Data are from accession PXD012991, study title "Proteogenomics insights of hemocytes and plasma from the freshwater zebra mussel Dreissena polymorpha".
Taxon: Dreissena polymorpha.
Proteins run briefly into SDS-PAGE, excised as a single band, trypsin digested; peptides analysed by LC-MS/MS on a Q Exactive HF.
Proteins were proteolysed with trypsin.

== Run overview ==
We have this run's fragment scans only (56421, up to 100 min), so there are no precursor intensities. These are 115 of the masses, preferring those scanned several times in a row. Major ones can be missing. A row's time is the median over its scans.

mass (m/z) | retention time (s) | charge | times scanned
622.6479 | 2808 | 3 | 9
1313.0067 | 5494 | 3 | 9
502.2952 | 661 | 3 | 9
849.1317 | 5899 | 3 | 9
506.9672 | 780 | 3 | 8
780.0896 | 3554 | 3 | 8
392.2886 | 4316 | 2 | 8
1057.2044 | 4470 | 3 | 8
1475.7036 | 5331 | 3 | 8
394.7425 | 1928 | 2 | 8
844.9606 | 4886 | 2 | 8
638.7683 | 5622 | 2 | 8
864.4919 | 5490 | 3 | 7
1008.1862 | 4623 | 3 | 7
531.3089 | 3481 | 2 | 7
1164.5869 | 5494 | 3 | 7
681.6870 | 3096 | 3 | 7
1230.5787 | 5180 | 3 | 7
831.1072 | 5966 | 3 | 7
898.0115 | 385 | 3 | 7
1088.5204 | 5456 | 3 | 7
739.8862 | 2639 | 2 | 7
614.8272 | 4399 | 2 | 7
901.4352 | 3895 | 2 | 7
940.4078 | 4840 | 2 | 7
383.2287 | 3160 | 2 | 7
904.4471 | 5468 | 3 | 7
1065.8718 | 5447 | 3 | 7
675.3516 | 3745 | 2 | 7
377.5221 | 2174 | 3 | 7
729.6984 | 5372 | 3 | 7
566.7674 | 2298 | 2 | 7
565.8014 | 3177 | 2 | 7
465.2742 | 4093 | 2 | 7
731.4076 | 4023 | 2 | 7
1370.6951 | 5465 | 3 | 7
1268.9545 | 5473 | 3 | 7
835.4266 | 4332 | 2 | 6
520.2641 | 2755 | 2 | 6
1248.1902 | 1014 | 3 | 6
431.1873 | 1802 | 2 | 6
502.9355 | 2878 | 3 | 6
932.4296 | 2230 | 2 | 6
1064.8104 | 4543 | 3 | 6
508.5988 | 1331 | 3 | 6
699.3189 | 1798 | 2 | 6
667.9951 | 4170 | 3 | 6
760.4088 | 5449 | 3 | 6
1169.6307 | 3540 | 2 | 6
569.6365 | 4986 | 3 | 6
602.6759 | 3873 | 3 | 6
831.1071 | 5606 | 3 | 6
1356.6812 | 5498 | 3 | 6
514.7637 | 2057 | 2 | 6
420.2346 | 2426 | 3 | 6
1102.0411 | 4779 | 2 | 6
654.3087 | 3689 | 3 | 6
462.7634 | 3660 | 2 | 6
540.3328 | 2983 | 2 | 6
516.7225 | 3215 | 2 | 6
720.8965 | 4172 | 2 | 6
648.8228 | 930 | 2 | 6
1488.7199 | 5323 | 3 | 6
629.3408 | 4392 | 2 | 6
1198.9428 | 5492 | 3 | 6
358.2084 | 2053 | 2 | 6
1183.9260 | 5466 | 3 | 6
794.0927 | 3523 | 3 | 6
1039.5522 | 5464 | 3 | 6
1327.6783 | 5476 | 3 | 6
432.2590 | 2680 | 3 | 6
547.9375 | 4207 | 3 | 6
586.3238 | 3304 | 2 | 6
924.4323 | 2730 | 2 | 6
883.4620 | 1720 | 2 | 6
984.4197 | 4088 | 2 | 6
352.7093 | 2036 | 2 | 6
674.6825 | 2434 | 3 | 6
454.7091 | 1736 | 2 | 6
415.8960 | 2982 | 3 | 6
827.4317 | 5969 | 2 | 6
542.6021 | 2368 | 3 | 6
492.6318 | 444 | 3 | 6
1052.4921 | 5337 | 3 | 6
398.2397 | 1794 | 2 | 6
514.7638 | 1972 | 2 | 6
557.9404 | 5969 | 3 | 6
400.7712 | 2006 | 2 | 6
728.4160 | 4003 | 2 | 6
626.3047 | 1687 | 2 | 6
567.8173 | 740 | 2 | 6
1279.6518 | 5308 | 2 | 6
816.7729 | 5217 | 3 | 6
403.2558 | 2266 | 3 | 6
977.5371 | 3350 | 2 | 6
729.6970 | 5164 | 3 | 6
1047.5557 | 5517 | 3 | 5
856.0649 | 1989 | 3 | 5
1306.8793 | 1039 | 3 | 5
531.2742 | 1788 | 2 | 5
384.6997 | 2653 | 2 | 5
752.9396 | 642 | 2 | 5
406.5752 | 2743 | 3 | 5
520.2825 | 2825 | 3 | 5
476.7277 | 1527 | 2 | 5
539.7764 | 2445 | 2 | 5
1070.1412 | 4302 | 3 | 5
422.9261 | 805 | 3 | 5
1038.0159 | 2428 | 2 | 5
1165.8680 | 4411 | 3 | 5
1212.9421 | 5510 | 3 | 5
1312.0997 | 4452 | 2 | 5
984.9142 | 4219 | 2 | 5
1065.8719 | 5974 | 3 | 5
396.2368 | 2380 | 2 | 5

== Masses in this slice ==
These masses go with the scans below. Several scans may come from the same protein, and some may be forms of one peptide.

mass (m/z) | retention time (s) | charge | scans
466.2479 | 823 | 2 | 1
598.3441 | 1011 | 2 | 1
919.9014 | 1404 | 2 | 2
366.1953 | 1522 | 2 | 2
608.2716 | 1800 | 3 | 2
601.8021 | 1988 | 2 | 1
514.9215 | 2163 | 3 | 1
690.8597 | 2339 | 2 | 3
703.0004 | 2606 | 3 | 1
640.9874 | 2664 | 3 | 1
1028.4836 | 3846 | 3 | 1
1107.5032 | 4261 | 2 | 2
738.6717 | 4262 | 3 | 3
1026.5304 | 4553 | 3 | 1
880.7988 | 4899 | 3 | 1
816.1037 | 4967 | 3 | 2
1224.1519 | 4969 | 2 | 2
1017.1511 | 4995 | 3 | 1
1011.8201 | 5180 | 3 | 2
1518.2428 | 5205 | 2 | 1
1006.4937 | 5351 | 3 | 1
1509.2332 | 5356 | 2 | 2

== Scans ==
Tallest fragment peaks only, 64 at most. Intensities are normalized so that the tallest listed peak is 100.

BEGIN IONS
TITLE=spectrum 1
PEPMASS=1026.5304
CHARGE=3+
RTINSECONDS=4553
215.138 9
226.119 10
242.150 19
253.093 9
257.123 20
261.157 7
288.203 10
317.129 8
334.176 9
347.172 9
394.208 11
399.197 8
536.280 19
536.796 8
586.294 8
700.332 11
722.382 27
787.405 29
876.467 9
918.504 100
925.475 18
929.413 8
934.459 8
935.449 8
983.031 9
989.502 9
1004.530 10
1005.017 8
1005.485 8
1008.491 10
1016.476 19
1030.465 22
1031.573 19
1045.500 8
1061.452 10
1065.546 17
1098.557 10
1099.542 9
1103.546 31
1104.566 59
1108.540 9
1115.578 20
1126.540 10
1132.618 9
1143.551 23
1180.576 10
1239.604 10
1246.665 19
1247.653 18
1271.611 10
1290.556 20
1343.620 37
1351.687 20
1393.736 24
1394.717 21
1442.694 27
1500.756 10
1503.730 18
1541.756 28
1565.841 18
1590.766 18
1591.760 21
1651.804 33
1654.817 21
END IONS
Peptide candidates:
1) HDGKQYEATIQQITAFNTLPVSVQFNK | near certain, 99%
From: Sushi domain-containing protein (DPMN_100300, A0A9D4LH93)
Ions assigned: y2 at 261.157, y4 at 536.280, y6 at 722.382, y8 at 918.504, y9 at 1031.573, y10 at 1132.618, y11 at 1246.665, y12 at 1393.736, y14 at 1565.841, b2 at 253.093, b8 at 929.413, b9 at 1030.465, b10 at 1143.551, b11 at 1271.611, b12++ at 700.332, y22-H2O++ at 1247.653

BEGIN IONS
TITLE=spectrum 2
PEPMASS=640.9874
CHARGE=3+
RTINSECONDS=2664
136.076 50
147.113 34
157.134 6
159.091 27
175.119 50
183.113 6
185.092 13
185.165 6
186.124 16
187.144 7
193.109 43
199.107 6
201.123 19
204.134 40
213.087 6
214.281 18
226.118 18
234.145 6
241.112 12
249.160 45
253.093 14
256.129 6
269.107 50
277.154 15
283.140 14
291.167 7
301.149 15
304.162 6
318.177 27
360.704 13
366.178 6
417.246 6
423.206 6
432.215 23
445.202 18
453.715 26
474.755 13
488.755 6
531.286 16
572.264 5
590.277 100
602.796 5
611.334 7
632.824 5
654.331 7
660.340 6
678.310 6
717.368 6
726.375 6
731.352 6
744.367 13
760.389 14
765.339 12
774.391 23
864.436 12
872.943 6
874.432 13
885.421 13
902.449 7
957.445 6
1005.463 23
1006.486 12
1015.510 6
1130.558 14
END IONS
Peptide candidates:
1) HMTK(carb)LHDIQGWNVNGK | likely, 80%
From: Sushi domain-containing protein (DPMN_100300, A0A9D4LH93), if the peptide is right
Ions assigned: y1 at 147.113, y2 at 204.134, y3 at 318.177, y4 at 417.246, y5 at 531.286, y6 at 717.368, y7 at 774.391, y8 at 902.449, y10 at 1130.558, b2 at 269.107, b5 at 654.331, b7++ at 453.715, b10++ at 602.796, y2-H2O at 186.124, y3-NH3 at 301.149, y8-NH3 at 885.421, b7-NH3++ at 445.202, a2 at 241.112, internal-LHD at 366.178, imm W at 159.091

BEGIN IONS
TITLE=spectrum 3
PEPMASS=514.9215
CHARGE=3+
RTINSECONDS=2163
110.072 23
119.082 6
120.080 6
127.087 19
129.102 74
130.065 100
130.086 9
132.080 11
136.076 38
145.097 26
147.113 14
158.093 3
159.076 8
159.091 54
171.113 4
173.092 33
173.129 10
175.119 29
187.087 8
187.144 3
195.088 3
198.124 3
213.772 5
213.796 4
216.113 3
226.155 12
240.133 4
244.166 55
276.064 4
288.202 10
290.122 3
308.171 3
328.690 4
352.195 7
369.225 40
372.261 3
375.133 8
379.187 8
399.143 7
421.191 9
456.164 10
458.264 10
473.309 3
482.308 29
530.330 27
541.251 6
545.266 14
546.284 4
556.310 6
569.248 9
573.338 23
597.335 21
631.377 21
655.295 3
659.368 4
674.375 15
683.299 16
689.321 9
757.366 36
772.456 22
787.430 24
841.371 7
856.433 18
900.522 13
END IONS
Peptide candidates: unknown

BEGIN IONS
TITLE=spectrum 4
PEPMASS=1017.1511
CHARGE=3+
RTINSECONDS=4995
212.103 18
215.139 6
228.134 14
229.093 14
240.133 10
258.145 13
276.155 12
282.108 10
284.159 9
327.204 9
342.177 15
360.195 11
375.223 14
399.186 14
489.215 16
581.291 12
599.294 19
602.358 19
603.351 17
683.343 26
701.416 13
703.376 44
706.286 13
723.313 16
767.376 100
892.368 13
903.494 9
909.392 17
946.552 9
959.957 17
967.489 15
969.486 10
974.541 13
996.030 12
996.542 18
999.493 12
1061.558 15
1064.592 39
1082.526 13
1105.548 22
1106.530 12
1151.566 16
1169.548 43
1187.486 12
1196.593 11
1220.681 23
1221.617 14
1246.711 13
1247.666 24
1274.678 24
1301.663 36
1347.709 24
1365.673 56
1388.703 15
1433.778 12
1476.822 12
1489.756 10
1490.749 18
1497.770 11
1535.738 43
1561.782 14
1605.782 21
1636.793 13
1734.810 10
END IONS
Peptide candidates:
1) NNLM(ox)YAWYDLSTPVPVSDSLPAAM(ox)FSK | near certain, 99%
From: Sushi domain-containing protein (DPMN_100300, A0A9D4LH93)
Ions assigned: y5 at 599.294, y7 at 767.376, y9 at 967.489, y10 at 1082.526, y11 at 1169.548, y13 at 1365.673, y13++ at 683.343, y15 at 1561.782, b2 at 229.093, b3 at 342.177, b4 at 489.215, b6 at 723.313, b7 at 909.392, b9 at 1187.486, y7-CH4SO at 703.376, y9-CH4SO at 903.494, y11-CH4SO at 1105.548, b6-NH3 at 706.286, b7-NH3 at 892.368, internal-PAA at 240.133, internal-PVS at 284.159, internal-PVSD at 399.186

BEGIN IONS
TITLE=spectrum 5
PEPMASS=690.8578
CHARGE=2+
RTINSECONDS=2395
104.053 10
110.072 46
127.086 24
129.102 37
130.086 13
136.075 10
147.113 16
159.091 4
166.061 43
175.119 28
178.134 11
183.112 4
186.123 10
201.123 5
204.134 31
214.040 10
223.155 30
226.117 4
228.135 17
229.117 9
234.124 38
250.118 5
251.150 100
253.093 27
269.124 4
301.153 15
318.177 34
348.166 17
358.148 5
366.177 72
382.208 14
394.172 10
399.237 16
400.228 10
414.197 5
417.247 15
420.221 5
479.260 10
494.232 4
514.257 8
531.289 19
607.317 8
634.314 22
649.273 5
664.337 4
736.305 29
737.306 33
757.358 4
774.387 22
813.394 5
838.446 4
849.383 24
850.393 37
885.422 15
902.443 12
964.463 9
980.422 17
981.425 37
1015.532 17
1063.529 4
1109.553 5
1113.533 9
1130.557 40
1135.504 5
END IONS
Peptide candidates:
1) LHDIQGWNVNGK | near certain, 99%
From: Sushi domain-containing protein (DPMN_100300, A0A9D4LH93)
Ions assigned: y1 at 147.113, y2 at 204.134, y3 at 318.177, y4 at 417.247, y5 at 531.289, y7 at 774.387, y8 at 902.443, y9 at 1015.532, y10 at 1130.557, y11++ at 634.314, b2 at 251.150, b3 at 366.177, b4 at 479.260, b5 at 607.317, b6 at 664.337, b8 at 964.463, b9 at 1063.529, y1-H2O at 129.102, y1-NH3 at 130.086, y2-H2O at 186.123, y3-NH3 at 301.153, y4-H2O at 399.237, y5-NH3 at 514.257, y7-NH3 at 757.358, y8-NH3 at 885.422, y10-NH3 at 1113.533, b3-H2O at 348.166, a2 at 223.155, internal-DI-CO at 201.123, internal-DI at 229.117, internal-HD at 253.093, internal-GWN at 358.148, internal-DIQG at 414.197, internal-HDIQ at 494.232, imm H at 110.072, imm W at 159.091

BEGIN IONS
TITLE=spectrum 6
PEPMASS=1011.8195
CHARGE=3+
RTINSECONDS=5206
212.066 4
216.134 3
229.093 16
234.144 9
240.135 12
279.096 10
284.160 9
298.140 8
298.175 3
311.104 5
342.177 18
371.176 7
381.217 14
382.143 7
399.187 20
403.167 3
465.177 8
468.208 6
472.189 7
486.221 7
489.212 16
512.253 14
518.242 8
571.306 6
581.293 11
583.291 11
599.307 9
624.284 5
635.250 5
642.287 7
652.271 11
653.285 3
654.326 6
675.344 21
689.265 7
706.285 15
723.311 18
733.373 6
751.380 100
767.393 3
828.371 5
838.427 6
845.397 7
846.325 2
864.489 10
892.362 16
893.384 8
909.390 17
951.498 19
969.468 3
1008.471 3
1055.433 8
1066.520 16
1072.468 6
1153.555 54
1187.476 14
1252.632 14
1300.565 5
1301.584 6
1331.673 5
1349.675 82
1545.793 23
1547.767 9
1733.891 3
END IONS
Relative to scan 4, this peptide measures about 15.99 Da lighter. The peaks in common include scan 4's b2, b3, b4, b6, b7 and b9. Moved by the same mass: scan 4's y5 to 583.291, y7 to 751.380, y9 to 951.498, y10 to 1066.520, y11 to 1153.555.
Peptide candidates:
1) NNLM(ox)YAWYDLSTPVPVSDSLPAAMFSK | near certain, 99%
From: Sushi domain-containing protein (DPMN_100300, A0A9D4LH93)
Ions assigned: y2 at 234.144, y3 at 381.217, y4 at 512.253, y5 at 583.291, y6 at 654.326, y7 at 751.380, y9 at 951.498, y10 at 1066.520, y11 at 1153.555, y12 at 1252.632, y13 at 1349.675, y13++ at 675.344, y15 at 1545.793, y17 at 1733.891, b2 at 229.093, b3 at 342.177, b4 at 489.212, b5 at 652.271, b6 at 723.311, b7 at 909.390, b8 at 1072.468, b9 at 1187.476, b10 at 1300.565, y2-H2O at 216.134, y7-H2O at 733.373, y13-H2O at 1331.673, b2-NH3 at 212.066, b4-NH3 at 472.189, b5-NH3 at 635.250, b6-NH3 at 706.285, b7-CH4SO at 845.397, b7-NH3 at 892.362, b8-NH3 at 1055.433, a5 at 624.284, internal-PAA at 240.135, internal-YD at 279.096, internal-PVS at 284.160, internal-TPV at 298.175, internal-M(ox)Y at 311.104, internal-PAAM at 371.176, internal-M(ox)YA at 382.143, internal-PVSD at 399.187, internal-WYD at 465.177, internal-PVSDS at 486.221, internal-PAAMF at 518.242, internal-PVSDSL at 599.307

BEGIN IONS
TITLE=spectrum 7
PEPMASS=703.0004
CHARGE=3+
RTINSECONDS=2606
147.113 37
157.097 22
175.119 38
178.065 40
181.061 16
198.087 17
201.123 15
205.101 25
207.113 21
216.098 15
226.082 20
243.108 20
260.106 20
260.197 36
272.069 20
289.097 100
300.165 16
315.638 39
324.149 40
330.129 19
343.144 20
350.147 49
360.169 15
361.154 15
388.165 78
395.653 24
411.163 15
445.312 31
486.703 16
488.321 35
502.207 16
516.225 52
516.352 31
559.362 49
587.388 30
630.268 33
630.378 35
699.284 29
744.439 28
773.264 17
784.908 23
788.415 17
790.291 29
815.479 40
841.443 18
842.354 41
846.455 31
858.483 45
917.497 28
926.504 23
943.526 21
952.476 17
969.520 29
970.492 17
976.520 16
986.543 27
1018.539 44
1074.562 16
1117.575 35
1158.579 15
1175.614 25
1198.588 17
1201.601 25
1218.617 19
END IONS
Peptide candidates:
1) C(cam)QVQNC(cam)VTMQNNAAGK(carb)LK | very likely, 90%
From: Sushi domain-containing protein (DPMN_100300, A0A9D4LH93)
Ions assigned: y1 at 147.113, y2 at 260.197, y4 at 488.321, y5 at 559.362, y7 at 744.439, y8 at 858.483, y9 at 986.543, y10 at 1117.575, y11 at 1218.617, b2 at 289.097, b3 at 388.165, b4 at 516.225, b5 at 630.268, b6 at 790.291, y8-NH3 at 841.443, y9-NH3 at 969.520, y11-NH3 at 1201.601, b2-NH3 at 272.069, b6-NH3 at 773.264, a3 at 360.169, internal-VT at 201.123, internal-QN at 243.108, internal-C(cam)V at 260.106, internal-AGK(carb) at 300.165, internal-C(cam)VT-H2O at 343.144, internal-C(cam)VT at 361.154, internal-VQNC(cam) at 502.207

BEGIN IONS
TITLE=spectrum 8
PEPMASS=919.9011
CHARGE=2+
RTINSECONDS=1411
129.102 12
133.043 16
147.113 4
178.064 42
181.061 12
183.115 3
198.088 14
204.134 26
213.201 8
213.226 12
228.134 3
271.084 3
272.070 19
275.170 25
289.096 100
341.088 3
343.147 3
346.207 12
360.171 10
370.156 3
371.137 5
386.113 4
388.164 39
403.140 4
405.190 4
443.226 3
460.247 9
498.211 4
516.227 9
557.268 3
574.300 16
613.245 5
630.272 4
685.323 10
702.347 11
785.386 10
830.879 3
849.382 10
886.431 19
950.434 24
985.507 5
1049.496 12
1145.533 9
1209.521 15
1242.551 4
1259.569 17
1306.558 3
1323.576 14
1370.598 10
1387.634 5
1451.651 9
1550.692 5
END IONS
Relative to scan 7, the neutral mass is about 268.19 Da lighter. The peaks in common include scan 7's b2, b3, b4, b5 and y1. Shifted by that mass: that scan's y10 to 849.382 (y8 here), y11 to 950.434 (y9 here).
Peptide candidates:
1) C(cam)QVQNC(cam)VTM(ox)QNNAAGK | near certain, 99%
From: Sushi domain-containing protein (DPMN_100300, A0A9D4LH93)
Ions assigned: y1 at 147.113, y2 at 204.134, y3 at 275.170, y4 at 346.207, y5 at 460.247, y6 at 574.300, y7 at 702.347, y8 at 849.382, y9 at 950.434, y10 at 1049.496, y11 at 1209.521, y12 at 1323.576, y13 at 1451.651, y14 at 1550.692, b2 at 289.096, b3 at 388.164, b4 at 516.227, b5 at 630.272, y1-H2O at 129.102, y5-NH3 at 443.226, y6-NH3 at 557.268, y7-NH3 at 685.323, y8-CH4SO at 785.386, y9-CH4SO at 886.431, y10-CH4SO at 985.507, y11-CH4SO at 1145.533, y12-NH3 at 1306.558, y13-CH4SO at 1387.634, y15-H2O++ at 830.879, b2-H2O at 271.084, b2-NH3 at 272.070, b3-H2O at 370.156, b3-NH3 at 371.137, b4-H2O at 498.211, b5-NH3 at 613.245, a1 at 133.043, a3 at 360.171, internal-QV at 228.134, internal-QNC(cam) at 403.140

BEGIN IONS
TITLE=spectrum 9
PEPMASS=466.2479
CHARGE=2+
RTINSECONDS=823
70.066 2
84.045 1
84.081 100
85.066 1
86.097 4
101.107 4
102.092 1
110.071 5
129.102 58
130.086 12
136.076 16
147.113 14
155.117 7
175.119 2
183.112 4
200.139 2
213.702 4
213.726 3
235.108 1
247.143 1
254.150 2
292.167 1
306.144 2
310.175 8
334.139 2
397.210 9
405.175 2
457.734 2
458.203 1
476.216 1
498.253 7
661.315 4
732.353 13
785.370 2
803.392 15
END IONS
Peptide candidates:
1) KAAYTSYK | near certain, 99%
From: Sushi domain-containing protein (DPMN_100300, A0A9D4LH93)
Ions assigned: y1 at 147.113, y2 at 310.175, y3 at 397.210, y4 at 498.253, y5 at 661.315, y6 at 732.353, y7 at 803.392, b2 at 200.139, b7 at 785.370, y1-H2O at 129.102, y1-NH3 at 130.086, y2-H2O at 292.167, b2-NH3 at 183.112, b3-NH3 at 254.150, a1 at 101.107, precursor-NH3++ at 457.734, internal-AAY at 306.144, imm K-NH3 at 84.081, imm Y at 136.076

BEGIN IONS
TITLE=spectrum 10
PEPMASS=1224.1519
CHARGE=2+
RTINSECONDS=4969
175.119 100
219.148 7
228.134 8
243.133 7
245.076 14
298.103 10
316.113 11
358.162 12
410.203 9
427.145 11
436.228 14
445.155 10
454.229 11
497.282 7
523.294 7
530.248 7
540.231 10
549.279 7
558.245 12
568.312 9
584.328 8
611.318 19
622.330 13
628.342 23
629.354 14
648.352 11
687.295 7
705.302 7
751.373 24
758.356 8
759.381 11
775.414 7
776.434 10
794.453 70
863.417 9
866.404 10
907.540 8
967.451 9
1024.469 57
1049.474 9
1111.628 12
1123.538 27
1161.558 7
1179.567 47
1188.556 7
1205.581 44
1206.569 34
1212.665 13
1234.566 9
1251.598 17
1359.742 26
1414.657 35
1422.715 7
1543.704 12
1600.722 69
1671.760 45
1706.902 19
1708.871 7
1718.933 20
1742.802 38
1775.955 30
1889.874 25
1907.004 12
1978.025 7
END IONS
Peptide candidates:
1) GILNAAMGPYVFTGFIPLSHNVK via the M+1 peak | very likely, 85%
From: Sushi domain-containing protein (DPMN_100300, A0A9D4LH93)
Ions assigned: y4 at 497.282, y7 at 794.453, y8 at 907.540, y10 at 1111.628, y11 at 1212.665, y12 at 1359.742, y15 at 1718.933, y16 at 1775.955, y17 at 1907.004, y18 at 1978.025, y7-H2O at 776.434, b6-NH3 at 523.294

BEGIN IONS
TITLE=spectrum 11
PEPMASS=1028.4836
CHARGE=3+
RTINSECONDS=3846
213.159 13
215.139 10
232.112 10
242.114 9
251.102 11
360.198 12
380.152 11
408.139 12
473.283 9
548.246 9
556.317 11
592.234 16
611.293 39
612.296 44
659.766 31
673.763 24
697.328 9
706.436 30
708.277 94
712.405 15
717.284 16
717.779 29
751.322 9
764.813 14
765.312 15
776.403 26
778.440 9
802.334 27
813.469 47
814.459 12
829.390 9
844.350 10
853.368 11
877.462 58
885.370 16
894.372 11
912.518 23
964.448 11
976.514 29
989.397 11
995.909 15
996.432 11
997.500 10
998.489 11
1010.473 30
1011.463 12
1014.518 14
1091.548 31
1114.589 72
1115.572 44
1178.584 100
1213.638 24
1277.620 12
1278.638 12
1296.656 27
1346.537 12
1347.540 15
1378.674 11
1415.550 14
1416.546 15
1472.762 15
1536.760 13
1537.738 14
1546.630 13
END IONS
Peptide candidates:
1) DYEIHHGGC(cam)GGYSIGTTVSDVTGVM(ox)IGQR via the M+1 peak | very likely, 90%
From: Sushi domain-containing protein (DPMN_100300, A0A9D4LH93)
Ions assigned: y3 at 360.198, y4 at 473.283, y7 at 776.403, y8 at 877.462, y9 at 976.514, y10 at 1091.548, y11 at 1178.584, y13 at 1378.674, y15 at 1536.760, b3 at 408.139, b11++ at 592.234, b12 at 1346.537, b12++ at 673.763, b13++ at 717.284, b14 at 1546.630, b15++ at 802.334, b19++ at 996.432, y5-CH4SO at 556.317, y7-CH4SO at 712.405, y9-CH4SO at 912.518, y11-CH4SO at 1114.589, y15-CH4SO at 1472.762, y20-H2O++ at 998.489, b13-H2O at 1415.550, b13-H2O++ at 708.277, b14-H2O++ at 764.813, b17-H2O++ at 894.372, a2 at 251.102, a3 at 380.152, b13++ isotope at 717.779, b14-H2O++ isotope at 765.312, b12 isotope at 1347.540, b13-H2O isotope at 1416.546

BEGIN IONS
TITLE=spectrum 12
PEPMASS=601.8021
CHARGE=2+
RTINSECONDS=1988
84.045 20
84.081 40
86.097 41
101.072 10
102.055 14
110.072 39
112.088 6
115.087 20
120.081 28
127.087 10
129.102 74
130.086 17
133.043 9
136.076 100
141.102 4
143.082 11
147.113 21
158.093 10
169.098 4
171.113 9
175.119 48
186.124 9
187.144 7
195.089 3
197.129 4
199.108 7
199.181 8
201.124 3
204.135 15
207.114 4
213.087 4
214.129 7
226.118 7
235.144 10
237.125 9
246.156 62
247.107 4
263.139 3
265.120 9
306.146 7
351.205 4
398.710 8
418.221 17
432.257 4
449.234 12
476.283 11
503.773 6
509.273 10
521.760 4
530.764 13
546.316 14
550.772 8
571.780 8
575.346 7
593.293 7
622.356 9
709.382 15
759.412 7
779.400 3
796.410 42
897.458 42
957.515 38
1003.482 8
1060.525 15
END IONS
Peptide candidates:
1) AAYTSYKGWR | near certain, 99%
From: Sushi domain-containing protein (DPMN_100300, A0A9D4LH93)
Ions assigned: y1 at 175.119, y3 at 418.221, y4 at 546.316, y5 at 709.382, y6 at 796.410, y6++ at 398.710, y7 at 897.458, y7++ at 449.234, y8 at 1060.525, y8++ at 530.764, b2 at 143.082, b3 at 306.146, y1-NH3 at 158.093, y8-H2O++ at 521.760, a2 at 115.087, precursor-NH3++ at 593.293, imm K-NH3 at 84.081, imm R-NH3 at 112.088, imm Y at 136.076

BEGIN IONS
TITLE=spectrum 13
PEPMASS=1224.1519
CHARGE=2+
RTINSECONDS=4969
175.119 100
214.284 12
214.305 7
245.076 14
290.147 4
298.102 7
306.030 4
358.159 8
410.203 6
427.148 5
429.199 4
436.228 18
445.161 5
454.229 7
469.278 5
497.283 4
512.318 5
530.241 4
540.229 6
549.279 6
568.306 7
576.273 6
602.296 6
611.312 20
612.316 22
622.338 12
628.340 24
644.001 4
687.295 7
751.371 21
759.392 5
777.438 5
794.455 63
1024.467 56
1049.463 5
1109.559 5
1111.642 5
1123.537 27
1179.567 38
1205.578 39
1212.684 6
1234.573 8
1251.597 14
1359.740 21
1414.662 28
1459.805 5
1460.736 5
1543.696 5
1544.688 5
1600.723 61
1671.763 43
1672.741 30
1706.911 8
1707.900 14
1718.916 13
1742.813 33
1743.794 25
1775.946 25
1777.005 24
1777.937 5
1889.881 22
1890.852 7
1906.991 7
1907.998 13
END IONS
Peptide candidates:
1) GILNAAMGPYVFTGFIPLSHNVK via the M+1 peak | very likely, 90%
From: Sushi domain-containing protein (DPMN_100300, A0A9D4LH93)
Ions assigned: y4 at 497.283, y7 at 794.455, y10 at 1111.642, y11 at 1212.684, y12 at 1359.740, y15 at 1718.916, y16 at 1775.946, y17 at 1906.991, b5 at 469.278, y7-NH3 at 777.438, y17 isotope at 1907.998

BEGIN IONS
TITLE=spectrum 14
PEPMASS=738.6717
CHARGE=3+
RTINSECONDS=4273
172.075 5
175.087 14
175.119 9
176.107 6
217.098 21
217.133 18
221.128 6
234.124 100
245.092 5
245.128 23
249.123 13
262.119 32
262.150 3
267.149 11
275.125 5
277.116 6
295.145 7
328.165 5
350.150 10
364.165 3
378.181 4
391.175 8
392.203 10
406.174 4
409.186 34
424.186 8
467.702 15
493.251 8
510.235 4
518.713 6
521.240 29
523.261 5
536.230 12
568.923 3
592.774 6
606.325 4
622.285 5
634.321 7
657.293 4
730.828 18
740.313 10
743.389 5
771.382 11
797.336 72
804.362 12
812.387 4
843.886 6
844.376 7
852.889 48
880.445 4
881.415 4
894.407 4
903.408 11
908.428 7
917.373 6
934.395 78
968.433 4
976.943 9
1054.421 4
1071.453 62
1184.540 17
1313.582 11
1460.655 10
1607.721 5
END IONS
Peptide candidates:
1) NFFTPFFEIHHGGC(cam)GGFSR | near certain, 99%
From: Sushi domain-containing protein (DPMN_100300, A0A9D4LH93)
Ions assigned: y1 at 175.119, y2 at 262.150, y5 at 523.261, y7 at 740.313, y8 at 797.336, y9 at 934.395, y9++ at 467.702, y10 at 1071.453, y10++ at 536.230, y11 at 1184.540, y11++ at 592.774, y12 at 1313.582, y12++ at 657.293, y13 at 1460.655, y13++ at 730.828, y14 at 1607.721, y14++ at 804.362, y15++ at 852.889, b2 at 262.119, b3 at 409.186, b4 at 510.235, y2-NH3 at 245.128, y9-NH3 at 917.373, y10-NH3 at 1054.421, y15-H2O++ at 843.886, y15-NH3++ at 844.376, b2-NH3 at 245.092, b3-H2O at 391.175, a2 at 234.124, internal-FT-CO at 221.128, internal-FT at 249.123, internal-FF-CO at 267.149, internal-HH at 275.125, internal-FF at 295.145, internal-FFE-H2O at 406.174, internal-FFE at 424.186, internal-PFFE at 521.240, internal-PFFEI at 634.321, internal-PFFEIH at 771.382

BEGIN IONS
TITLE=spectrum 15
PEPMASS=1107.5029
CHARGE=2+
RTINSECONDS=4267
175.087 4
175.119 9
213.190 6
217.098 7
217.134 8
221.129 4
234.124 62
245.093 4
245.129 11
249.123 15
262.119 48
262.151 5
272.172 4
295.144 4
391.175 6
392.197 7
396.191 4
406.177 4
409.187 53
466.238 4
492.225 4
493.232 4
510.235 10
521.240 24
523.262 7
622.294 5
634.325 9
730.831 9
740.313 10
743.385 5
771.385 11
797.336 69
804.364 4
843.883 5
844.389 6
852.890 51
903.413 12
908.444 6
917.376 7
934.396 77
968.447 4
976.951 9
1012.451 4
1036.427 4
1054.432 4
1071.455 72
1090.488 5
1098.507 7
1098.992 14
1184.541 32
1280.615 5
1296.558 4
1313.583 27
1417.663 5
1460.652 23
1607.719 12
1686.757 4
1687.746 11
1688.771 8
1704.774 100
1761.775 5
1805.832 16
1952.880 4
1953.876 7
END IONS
The same neutral mass as scan 14, at another charge and at about the same time. Shared peaks include that scan's y10, y11, y12, y13, y13++, y14, y14++ and y15++.
Peptide candidates:
1) NFFTPFFEIHHGGC(cam)GGFSR | near certain, 99%
From: Sushi domain-containing protein (DPMN_100300, A0A9D4LH93)
Ions assigned: y1 at 175.119, y2 at 262.151, y4 at 466.238, y5 at 523.262, y7 at 740.313, y8 at 797.336, y9 at 934.396, y10 at 1071.455, y11 at 1184.541, y12 at 1313.583, y13 at 1460.652, y13++ at 730.831, y14 at 1607.719, y14++ at 804.364, y15 at 1704.774, y15++ at 852.890, y16 at 1805.832, y17++ at 976.951, b2 at 262.119, b3 at 409.187, b4 at 510.235, b10 at 1280.615, b11 at 1417.663, y3-NH3 at 392.197, y9-NH3 at 917.376, y10-NH3 at 1054.432, y12-NH3 at 1296.558, y15-H2O at 1686.757, y15-NH3 at 1687.746, y15-H2O++ at 843.883, b2-NH3 at 245.093, b3-H2O at 391.175, b4-H2O at 492.225, b8-H2O at 1012.451, a2 at 234.124, precursor-H2O++ at 1098.507, precursor-NH3++ at 1098.992, internal-PF-CO at 217.134, internal-FT-CO at 221.129, internal-PF at 245.129, internal-FT at 249.123, internal-FF at 295.144, internal-FFT at 396.191, internal-PFFE at 521.240, internal-PFFEI at 634.325, internal-PFFEIH at 771.385, y15-H2O++ isotope at 844.389

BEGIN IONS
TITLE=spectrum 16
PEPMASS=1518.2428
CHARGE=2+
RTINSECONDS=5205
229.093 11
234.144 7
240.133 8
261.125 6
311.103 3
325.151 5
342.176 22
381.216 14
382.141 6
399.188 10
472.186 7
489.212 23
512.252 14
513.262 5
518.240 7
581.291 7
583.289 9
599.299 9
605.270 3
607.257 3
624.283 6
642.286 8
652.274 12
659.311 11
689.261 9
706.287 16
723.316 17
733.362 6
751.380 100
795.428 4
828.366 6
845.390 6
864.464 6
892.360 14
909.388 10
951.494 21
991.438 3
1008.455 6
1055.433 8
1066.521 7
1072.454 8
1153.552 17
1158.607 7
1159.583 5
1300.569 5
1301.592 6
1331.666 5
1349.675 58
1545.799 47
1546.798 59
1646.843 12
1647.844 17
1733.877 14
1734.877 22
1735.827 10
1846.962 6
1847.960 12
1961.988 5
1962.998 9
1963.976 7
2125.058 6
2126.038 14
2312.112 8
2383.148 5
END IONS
Peptide candidates:
1) NNLM(ox)YAWYDLSTPVPVSDSLPAAMFSK via the M+2 peak | very likely, 90%
From: Sushi domain-containing protein (DPMN_100300, A0A9D4LH93)
Ions assigned: y2 at 234.144, y3 at 381.216, y4 at 512.252, y5 at 583.289, y7 at 751.380, y8 at 864.464, y9 at 951.494, y10 at 1066.521, y11 at 1153.552, y13 at 1349.675, y15 at 1545.799, y16 at 1646.843, y17 at 1733.877, y18 at 1846.962, y19 at 1961.988, y20 at 2125.058, b2 at 229.093, b3 at 342.176, b4 at 489.212, b5 at 652.274, b6 at 723.316, b7 at 909.388, b8 at 1072.454, b10 at 1300.569, y7-H2O at 733.362, y13-H2O at 1331.666, b3-NH3 at 325.151, b4-NH3 at 472.186, b6-CH4SO at 659.311, b6-NH3 at 706.287, b7-CH4SO at 845.390, b7-NH3 at 892.360, b8-CH4SO at 1008.455, b8-NH3 at 1055.433, a5 at 624.283, internal-PAA at 240.133, internal-LM(ox) at 261.125, internal-M(ox)Y at 311.103, internal-M(ox)YA at 382.141, internal-PVSD at 399.188, internal-PAAMF at 518.240, internal-PVSDSL at 599.299, internal-PAAMFS at 605.270, y15 isotope at 1546.798, y16 isotope at 1647.844, y17 isotope at 1734.877, y18 isotope at 1847.960, y19 isotope at 1962.998

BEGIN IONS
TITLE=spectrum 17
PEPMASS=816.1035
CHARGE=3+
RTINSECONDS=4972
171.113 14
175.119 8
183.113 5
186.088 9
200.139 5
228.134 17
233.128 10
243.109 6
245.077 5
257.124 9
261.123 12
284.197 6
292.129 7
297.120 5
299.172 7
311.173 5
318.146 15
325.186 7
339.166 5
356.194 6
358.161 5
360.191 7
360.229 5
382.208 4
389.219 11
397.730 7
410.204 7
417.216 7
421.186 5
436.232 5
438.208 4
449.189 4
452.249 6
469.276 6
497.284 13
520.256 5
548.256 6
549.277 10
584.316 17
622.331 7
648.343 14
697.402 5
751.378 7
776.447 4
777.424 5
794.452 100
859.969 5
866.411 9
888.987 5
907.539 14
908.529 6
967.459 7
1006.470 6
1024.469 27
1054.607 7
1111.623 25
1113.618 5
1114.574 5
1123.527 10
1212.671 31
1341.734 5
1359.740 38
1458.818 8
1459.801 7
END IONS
Peptide candidates:
1) GILNAAMGPYVFTGFIPLSHNVK | near certain, 99%
From: Sushi domain-containing protein (DPMN_100300, A0A9D4LH93)
Ions assigned: y3 at 360.229, y4 at 497.284, y5 at 584.316, y6 at 697.402, y7 at 794.452, y7++ at 397.730, y8 at 907.539, y9 at 1054.607, y10 at 1111.623, y11 at 1212.671, y12 at 1359.740, y13 at 1458.818, y15++ at 859.969, b2 at 171.113, b3 at 284.197, b5 at 469.276, y7-H2O at 776.447, y7-NH3 at 777.424, y7-NH3++ at 389.219, y12-H2O at 1341.734, b5-NH3 at 452.249, internal-NA at 186.088, internal-LN-CO at 200.139, internal-LN at 228.134, internal-PY-CO at 233.128, internal-NAA at 257.124, internal-PY at 261.123, internal-LNA at 299.172, internal-GPY at 318.146, internal-PYV at 360.191, internal-GPYV at 417.216, internal-SHNV at 438.208, internal-MGPY at 449.189, internal-PLSHN at 549.277, internal-PLSHNV at 648.343
Likely interfering peptide: EADELFAAGEYQVGTDESVFNR, charge 3, m/z 816.37; its peaks: y1 at 175.119, y3 at 436.232, y5 at 622.331, y6 at 751.378, y9 at 1024.469

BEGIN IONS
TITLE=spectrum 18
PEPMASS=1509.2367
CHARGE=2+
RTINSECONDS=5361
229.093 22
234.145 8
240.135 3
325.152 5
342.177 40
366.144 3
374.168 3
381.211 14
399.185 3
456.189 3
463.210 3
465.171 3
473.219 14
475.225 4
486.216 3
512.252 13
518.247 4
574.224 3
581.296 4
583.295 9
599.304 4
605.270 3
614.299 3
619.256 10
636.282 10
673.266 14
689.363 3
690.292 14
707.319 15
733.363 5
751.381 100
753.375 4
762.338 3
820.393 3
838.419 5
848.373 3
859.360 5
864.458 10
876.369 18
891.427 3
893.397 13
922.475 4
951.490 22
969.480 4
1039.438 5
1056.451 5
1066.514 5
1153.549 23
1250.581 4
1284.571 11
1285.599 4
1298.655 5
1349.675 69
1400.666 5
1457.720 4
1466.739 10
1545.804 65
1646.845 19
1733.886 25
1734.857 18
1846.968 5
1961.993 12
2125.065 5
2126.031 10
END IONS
Against scan 6, this peptide measures about 15.98 Da lighter. The peaks in common include scan 6's y5, y7, y9, y10, y11, y13, y15 and y17. Moved by the same mass: that scan's b5 to 636.282, b6 to 707.319, b7 to 893.397, b10 to 1284.571.
Peptide candidates:
1) NNLMYAWYDLSTPVPVSDSLPAAMFSK | very likely, 90%
From: Sushi domain-containing protein (DPMN_100300, A0A9D4LH93)
Ions assigned: y2 at 234.145, y3 at 381.211, y4 at 512.252, y5 at 583.295, y7 at 751.381, y8 at 864.458, y9 at 951.490, y10 at 1066.514, y11 at 1153.549, y13 at 1349.675, y15 at 1545.804, y16 at 1646.845, y17 at 1733.886, y18 at 1846.968, y19 at 1961.993, y20 at 2125.065, b2 at 229.093, b3 at 342.177, b4 at 473.219, b5 at 636.282, b6 at 707.319, b7 at 893.397, b8 at 1056.451, b10 at 1284.571, y7-H2O at 733.363, b3-NH3 at 325.152, b4-NH3 at 456.189, b5-NH3 at 619.256, b6-NH3 at 690.292, b7-NH3 at 876.369, b8-NH3 at 1039.438, internal-PAA at 240.135, internal-PVSD at 399.185, internal-PVSDS at 486.216, internal-PVSDSL at 599.304

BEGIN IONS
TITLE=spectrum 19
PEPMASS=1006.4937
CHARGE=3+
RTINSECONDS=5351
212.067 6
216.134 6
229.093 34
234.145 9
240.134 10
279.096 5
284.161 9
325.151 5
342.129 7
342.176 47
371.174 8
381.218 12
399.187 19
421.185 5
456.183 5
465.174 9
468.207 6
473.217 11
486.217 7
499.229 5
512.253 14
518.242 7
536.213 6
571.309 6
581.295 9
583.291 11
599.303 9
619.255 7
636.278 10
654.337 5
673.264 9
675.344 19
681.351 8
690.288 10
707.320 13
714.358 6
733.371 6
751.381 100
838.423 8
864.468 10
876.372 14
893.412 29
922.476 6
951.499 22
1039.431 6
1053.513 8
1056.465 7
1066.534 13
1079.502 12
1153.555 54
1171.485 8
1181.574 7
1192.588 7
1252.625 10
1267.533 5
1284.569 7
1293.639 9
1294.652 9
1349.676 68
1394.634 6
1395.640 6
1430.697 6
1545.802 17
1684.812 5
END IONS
Same neutral mass as scan 18, at another charge and at about the same time. The peaks in common include that scan's y5, y7, y8, y9, y10, y11, y13 and y15.
Peptide candidates:
1) NNLMYAWYDLSTPVPVSDSLPAAMFSK | very likely, 90%
From: Sushi domain-containing protein (DPMN_100300, A0A9D4LH93)
Ions assigned: y2 at 234.145, y3 at 381.218, y4 at 512.253, y5 at 583.291, y6 at 654.337, y7 at 751.381, y8 at 864.468, y9 at 951.499, y10 at 1066.534, y11 at 1153.555, y12 at 1252.625, y13 at 1349.676, y13++ at 675.344, y15 at 1545.802, b2 at 229.093, b3 at 342.176, b4 at 473.217, b5 at 636.278, b6 at 707.320, b8 at 1056.465, b9 at 1171.485, b10 at 1284.569, y2-H2O at 216.134, y7-H2O at 733.371, b2-NH3 at 212.067, b3-NH3 at 325.151, b5-NH3 at 619.255, b6-NH3 at 690.288, b7-NH3 at 876.372, b8-NH3 at 1039.431, b10-NH3 at 1267.533, internal-PAA at 240.134, internal-YD at 279.096, internal-PVS at 284.161, internal-PAAM at 371.174, internal-PVSD at 399.187, internal-YAW at 421.185, internal-WYD at 465.174, internal-PVSDS at 486.217, internal-PAAMF at 518.242, internal-AWYD at 536.213, internal-PVSDSL at 599.303

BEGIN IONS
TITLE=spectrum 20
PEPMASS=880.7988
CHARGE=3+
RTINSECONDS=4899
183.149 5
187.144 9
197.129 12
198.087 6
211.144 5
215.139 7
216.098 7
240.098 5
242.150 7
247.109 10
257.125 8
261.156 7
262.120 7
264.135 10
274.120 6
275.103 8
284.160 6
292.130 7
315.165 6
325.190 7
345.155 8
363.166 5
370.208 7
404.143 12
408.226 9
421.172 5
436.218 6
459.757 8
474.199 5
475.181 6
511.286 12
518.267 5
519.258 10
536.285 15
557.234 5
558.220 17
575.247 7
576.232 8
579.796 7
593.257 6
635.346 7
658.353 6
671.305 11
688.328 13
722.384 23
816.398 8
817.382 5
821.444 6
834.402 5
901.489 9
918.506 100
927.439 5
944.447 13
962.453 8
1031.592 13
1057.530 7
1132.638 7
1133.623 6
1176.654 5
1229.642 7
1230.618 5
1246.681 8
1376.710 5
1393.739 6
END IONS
Against scan 1, the neutral mass is about 437.19 Da lighter. The peaks in common include scan 1's y2, y4, y6, y8, y9, y10, y11 and y12. Moved by the same mass: scan 1's b9 to 593.257 (b5 here), b11 to 834.402 (b7 here).
Peptide candidates:
1) QYEATIQQITAFNTLPVSVQFNK | very likely, 90%
From: Sushi domain-containing protein (DPMN_100300, A0A9D4LH93)
Ions assigned: y2 at 261.156, y3 at 408.226, y4 at 536.285, y5 at 635.346, y6 at 722.384, y7 at 821.444, y8 at 918.506, y8++ at 459.757, y9 at 1031.592, y10 at 1132.638, y11 at 1246.681, y12 at 1393.739, b2 at 292.130, b3 at 421.172, b5 at 593.257, b7 at 834.402, b8 at 962.453, y4-NH3 at 519.258, y8-NH3 at 901.489, y11-NH3 at 1229.642, b2-H2O at 274.120, b2-NH3 at 275.103, b3-NH3 at 404.143, b4-H2O at 474.199, b4-NH3 at 475.181, b5-H2O at 575.247, b5-NH3 at 576.232, b6-H2O at 688.328, b7-H2O at 816.398, b7-NH3 at 817.382, b8-H2O at 944.447, b9-H2O at 1057.530, b11-NH3 at 1230.618, a2 at 264.135, internal-LP-CO at 183.149, internal-TI-CO at 187.144, internal-PV at 197.129, internal-NT-H2O at 198.087, internal-LP at 211.144, internal-TI at 215.139, internal-NT at 216.098, internal-IQ at 242.150, internal-QQ at 257.125, internal-FN at 262.120, internal-PVS at 284.160, internal-SVQ at 315.165, internal-FNT-H2O at 345.155, internal-FNT at 363.166, internal-IQQ at 370.208, internal-PVSVQ at 511.286, internal-PVSVQF at 658.353

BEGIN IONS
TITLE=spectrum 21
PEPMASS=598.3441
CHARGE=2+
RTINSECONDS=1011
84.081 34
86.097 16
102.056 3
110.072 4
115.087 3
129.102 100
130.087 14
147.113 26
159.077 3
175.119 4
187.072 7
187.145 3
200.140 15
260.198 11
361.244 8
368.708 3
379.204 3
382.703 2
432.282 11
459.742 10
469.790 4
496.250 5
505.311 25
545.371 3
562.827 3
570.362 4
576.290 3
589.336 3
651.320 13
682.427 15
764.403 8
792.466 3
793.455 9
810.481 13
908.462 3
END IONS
Peptide candidates:
1) ADAKQHIATLK | near certain, 99%
From: Sushi domain-containing protein (DPMN_100300, A0A9D4LH93)
Ions assigned: y1 at 147.113, y2 at 260.198, y3 at 361.244, y4 at 432.282, y5 at 545.371, y6 at 682.427, y7 at 810.481, y8++ at 469.790, y9++ at 505.311, y10++ at 562.827, b2 at 187.072, b6 at 651.320, b7 at 764.403, b7++ at 382.703, y1-H2O at 129.102, y1-NH3 at 130.087, y7-H2O at 792.466, y7-NH3 at 793.455, b5-H2O at 496.250, b9-H2O++ at 459.742, a2 at 159.077, precursor-H2O++ at 589.336, internal-AK at 200.140, imm K-NH3 at 84.081, imm L/I at 86.097, imm H at 110.072

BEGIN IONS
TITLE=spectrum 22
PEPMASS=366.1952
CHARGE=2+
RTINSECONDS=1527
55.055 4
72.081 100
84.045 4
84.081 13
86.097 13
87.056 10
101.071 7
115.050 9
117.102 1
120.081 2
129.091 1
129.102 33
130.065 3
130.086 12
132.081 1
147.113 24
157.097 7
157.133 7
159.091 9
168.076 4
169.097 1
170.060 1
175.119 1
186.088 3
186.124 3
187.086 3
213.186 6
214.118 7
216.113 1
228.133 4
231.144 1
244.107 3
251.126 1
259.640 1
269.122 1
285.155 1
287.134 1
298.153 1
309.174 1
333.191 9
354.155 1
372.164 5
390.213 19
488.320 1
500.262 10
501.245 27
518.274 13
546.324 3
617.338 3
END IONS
Peptide candidates:
1) GGVQGWK | near certain, 99%
From: Sushi domain-containing protein (DPMN_100300, A0A9D4LH93)
Ions assigned: y1 at 147.113, y2 at 333.191, y3 at 390.213, y4 at 518.274, y4++ at 259.640, y5 at 617.338, y5++ at 309.174, b2 at 115.050, b3 at 214.118, y1-H2O at 129.102, y1-NH3 at 130.086, y4-H2O at 500.262, y4-NH3 at 501.245, y4-NH3++ at 251.126, a2 at 87.056, a3 at 186.124, internal-GV at 157.097, internal-QG at 186.088, internal-GW-CO at 216.113, internal-VQ at 228.133, internal-GW at 244.107, internal-GVQ at 285.155, internal-QGW at 372.164, imm V at 72.081, imm Q-NH3 at 84.045, imm K-NH3 at 84.081, imm Q at 101.071, imm W at 159.091

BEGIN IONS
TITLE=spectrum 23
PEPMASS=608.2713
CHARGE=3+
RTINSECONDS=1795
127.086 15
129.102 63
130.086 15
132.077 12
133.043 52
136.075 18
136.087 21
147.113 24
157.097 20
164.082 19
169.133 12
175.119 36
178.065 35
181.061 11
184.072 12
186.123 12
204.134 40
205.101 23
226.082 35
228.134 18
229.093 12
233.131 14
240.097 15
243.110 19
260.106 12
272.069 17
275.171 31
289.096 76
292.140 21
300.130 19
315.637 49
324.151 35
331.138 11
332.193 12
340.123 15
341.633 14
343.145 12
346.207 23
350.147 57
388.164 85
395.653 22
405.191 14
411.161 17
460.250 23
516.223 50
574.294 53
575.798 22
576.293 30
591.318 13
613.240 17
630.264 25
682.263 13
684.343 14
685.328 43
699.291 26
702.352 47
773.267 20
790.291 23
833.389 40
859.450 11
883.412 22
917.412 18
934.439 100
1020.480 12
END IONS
Against scan 8, the neutral mass is about 16.00 Da lighter. Shared peaks include scan 8's b5, y1, y2, y3, y4, y5, y6 and y7. Shifted by that mass: that scan's y8 to 833.389, y9 to 934.439.
Peptide candidates:
1) C(cam)QVQNC(cam)VTMQNNAAGK | near certain, 99%
From: Sushi domain-containing protein (DPMN_100300, A0A9D4LH93)
Ions assigned: y1 at 147.113, y2 at 204.134, y3 at 275.171, y4 at 346.207, y5 at 460.250, y6 at 574.294, y7 at 702.352, y8 at 833.389, y9 at 934.439, b2 at 289.096, b3 at 388.164, b4 at 516.223, b5 at 630.264, b6 at 790.291, y1-H2O at 129.102, y1-NH3 at 130.086, y2-H2O at 186.123, y7-NH3 at 685.328, y9-NH3 at 917.412, b2-NH3 at 272.069, b5-NH3 at 613.240, b6-NH3 at 773.267, a1 at 133.043, internal-QV at 228.134, internal-NN at 229.093, internal-QN at 243.110, internal-C(cam)V at 260.106, internal-NNA at 300.130

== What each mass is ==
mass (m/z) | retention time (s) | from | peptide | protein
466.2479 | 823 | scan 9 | KAAYTSYK | Sushi domain-containing protein (A0A9D4LH93)
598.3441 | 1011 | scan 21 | ADAKQHIATLK | Sushi domain-containing protein (A0A9D4LH93)
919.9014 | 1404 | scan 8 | C(cam)QVQNC(cam)VTM(ox)QNNAAGK | Sushi domain-containing protein (A0A9D4LH93)
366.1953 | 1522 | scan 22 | GGVQGWK | Sushi domain-containing protein (A0A9D4LH93)
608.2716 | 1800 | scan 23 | C(cam)QVQNC(cam)VTMQNNAAGK | Sushi domain-containing protein (A0A9D4LH93)
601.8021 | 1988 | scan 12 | AAYTSYKGWR | Sushi domain-containing protein (A0A9D4LH93)
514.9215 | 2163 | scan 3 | unassigned | -
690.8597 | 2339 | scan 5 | LHDIQGWNVNGK | Sushi domain-containing protein (A0A9D4LH93)
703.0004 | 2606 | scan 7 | C(cam)QVQNC(cam)VTMQNNAAGK(carb)LK | Sushi domain-containing protein (A0A9D4LH93)
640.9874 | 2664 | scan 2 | HMTK(carb)LHDIQGWNVNGK (uncertain) | Sushi domain-containing protein (A0A9D4LH93), if the peptide is right
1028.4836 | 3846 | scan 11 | DYEIHHGGC(cam)GGYSIGTTVSDVTGVM(ox)IGQR via the M+1 peak | Sushi domain-containing protein (A0A9D4LH93)
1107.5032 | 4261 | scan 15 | NFFTPFFEIHHGGC(cam)GGFSR | Sushi domain-containing protein (A0A9D4LH93)
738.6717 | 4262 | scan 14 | NFFTPFFEIHHGGC(cam)GGFSR | Sushi domain-containing protein (A0A9D4LH93)
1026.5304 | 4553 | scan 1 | HDGKQYEATIQQITAFNTLPVSVQFNK | Sushi domain-containing protein (A0A9D4LH93)
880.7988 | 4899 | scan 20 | QYEATIQQITAFNTLPVSVQFNK | Sushi domain-containing protein (A0A9D4LH93)
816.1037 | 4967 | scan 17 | GILNAAMGPYVFTGFIPLSHNVK | Sushi domain-containing protein (A0A9D4LH93)
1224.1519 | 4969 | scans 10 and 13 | GILNAAMGPYVFTGFIPLSHNVK via the M+1 peak | Sushi domain-containing protein (A0A9D4LH93)
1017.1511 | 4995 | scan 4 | NNLM(ox)YAWYDLSTPVPVSDSLPAAM(ox)FSK | Sushi domain-containing protein (A0A9D4LH93)
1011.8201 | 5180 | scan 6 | NNLM(ox)YAWYDLSTPVPVSDSLPAAMFSK | Sushi domain-containing protein (A0A9D4LH93)
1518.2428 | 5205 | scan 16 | NNLM(ox)YAWYDLSTPVPVSDSLPAAMFSK via the M+2 peak | Sushi domain-containing protein (A0A9D4LH93)
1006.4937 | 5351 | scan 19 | NNLMYAWYDLSTPVPVSDSLPAAMFSK | Sushi domain-containing protein (A0A9D4LH93)
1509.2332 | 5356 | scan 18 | NNLMYAWYDLSTPVPVSDSLPAAMFSK | Sushi domain-containing protein (A0A9D4LH93)

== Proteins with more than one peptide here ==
- Scans 1, 4, 5, 6, 7, 8, 9, 10, 11, 12, 13, 14, 15, 16, 17, 18, 19, 20, 21, 22 and 23: 13 peptides of Sushi domain-containing protein (DPMN_100300, A0A9D4LH93). These scans cover residues 92-102, 146-157, 213-231, 305-322, 379-405, 411-440 and 467-533 of its 611 residues. Scan 2 may belong here too.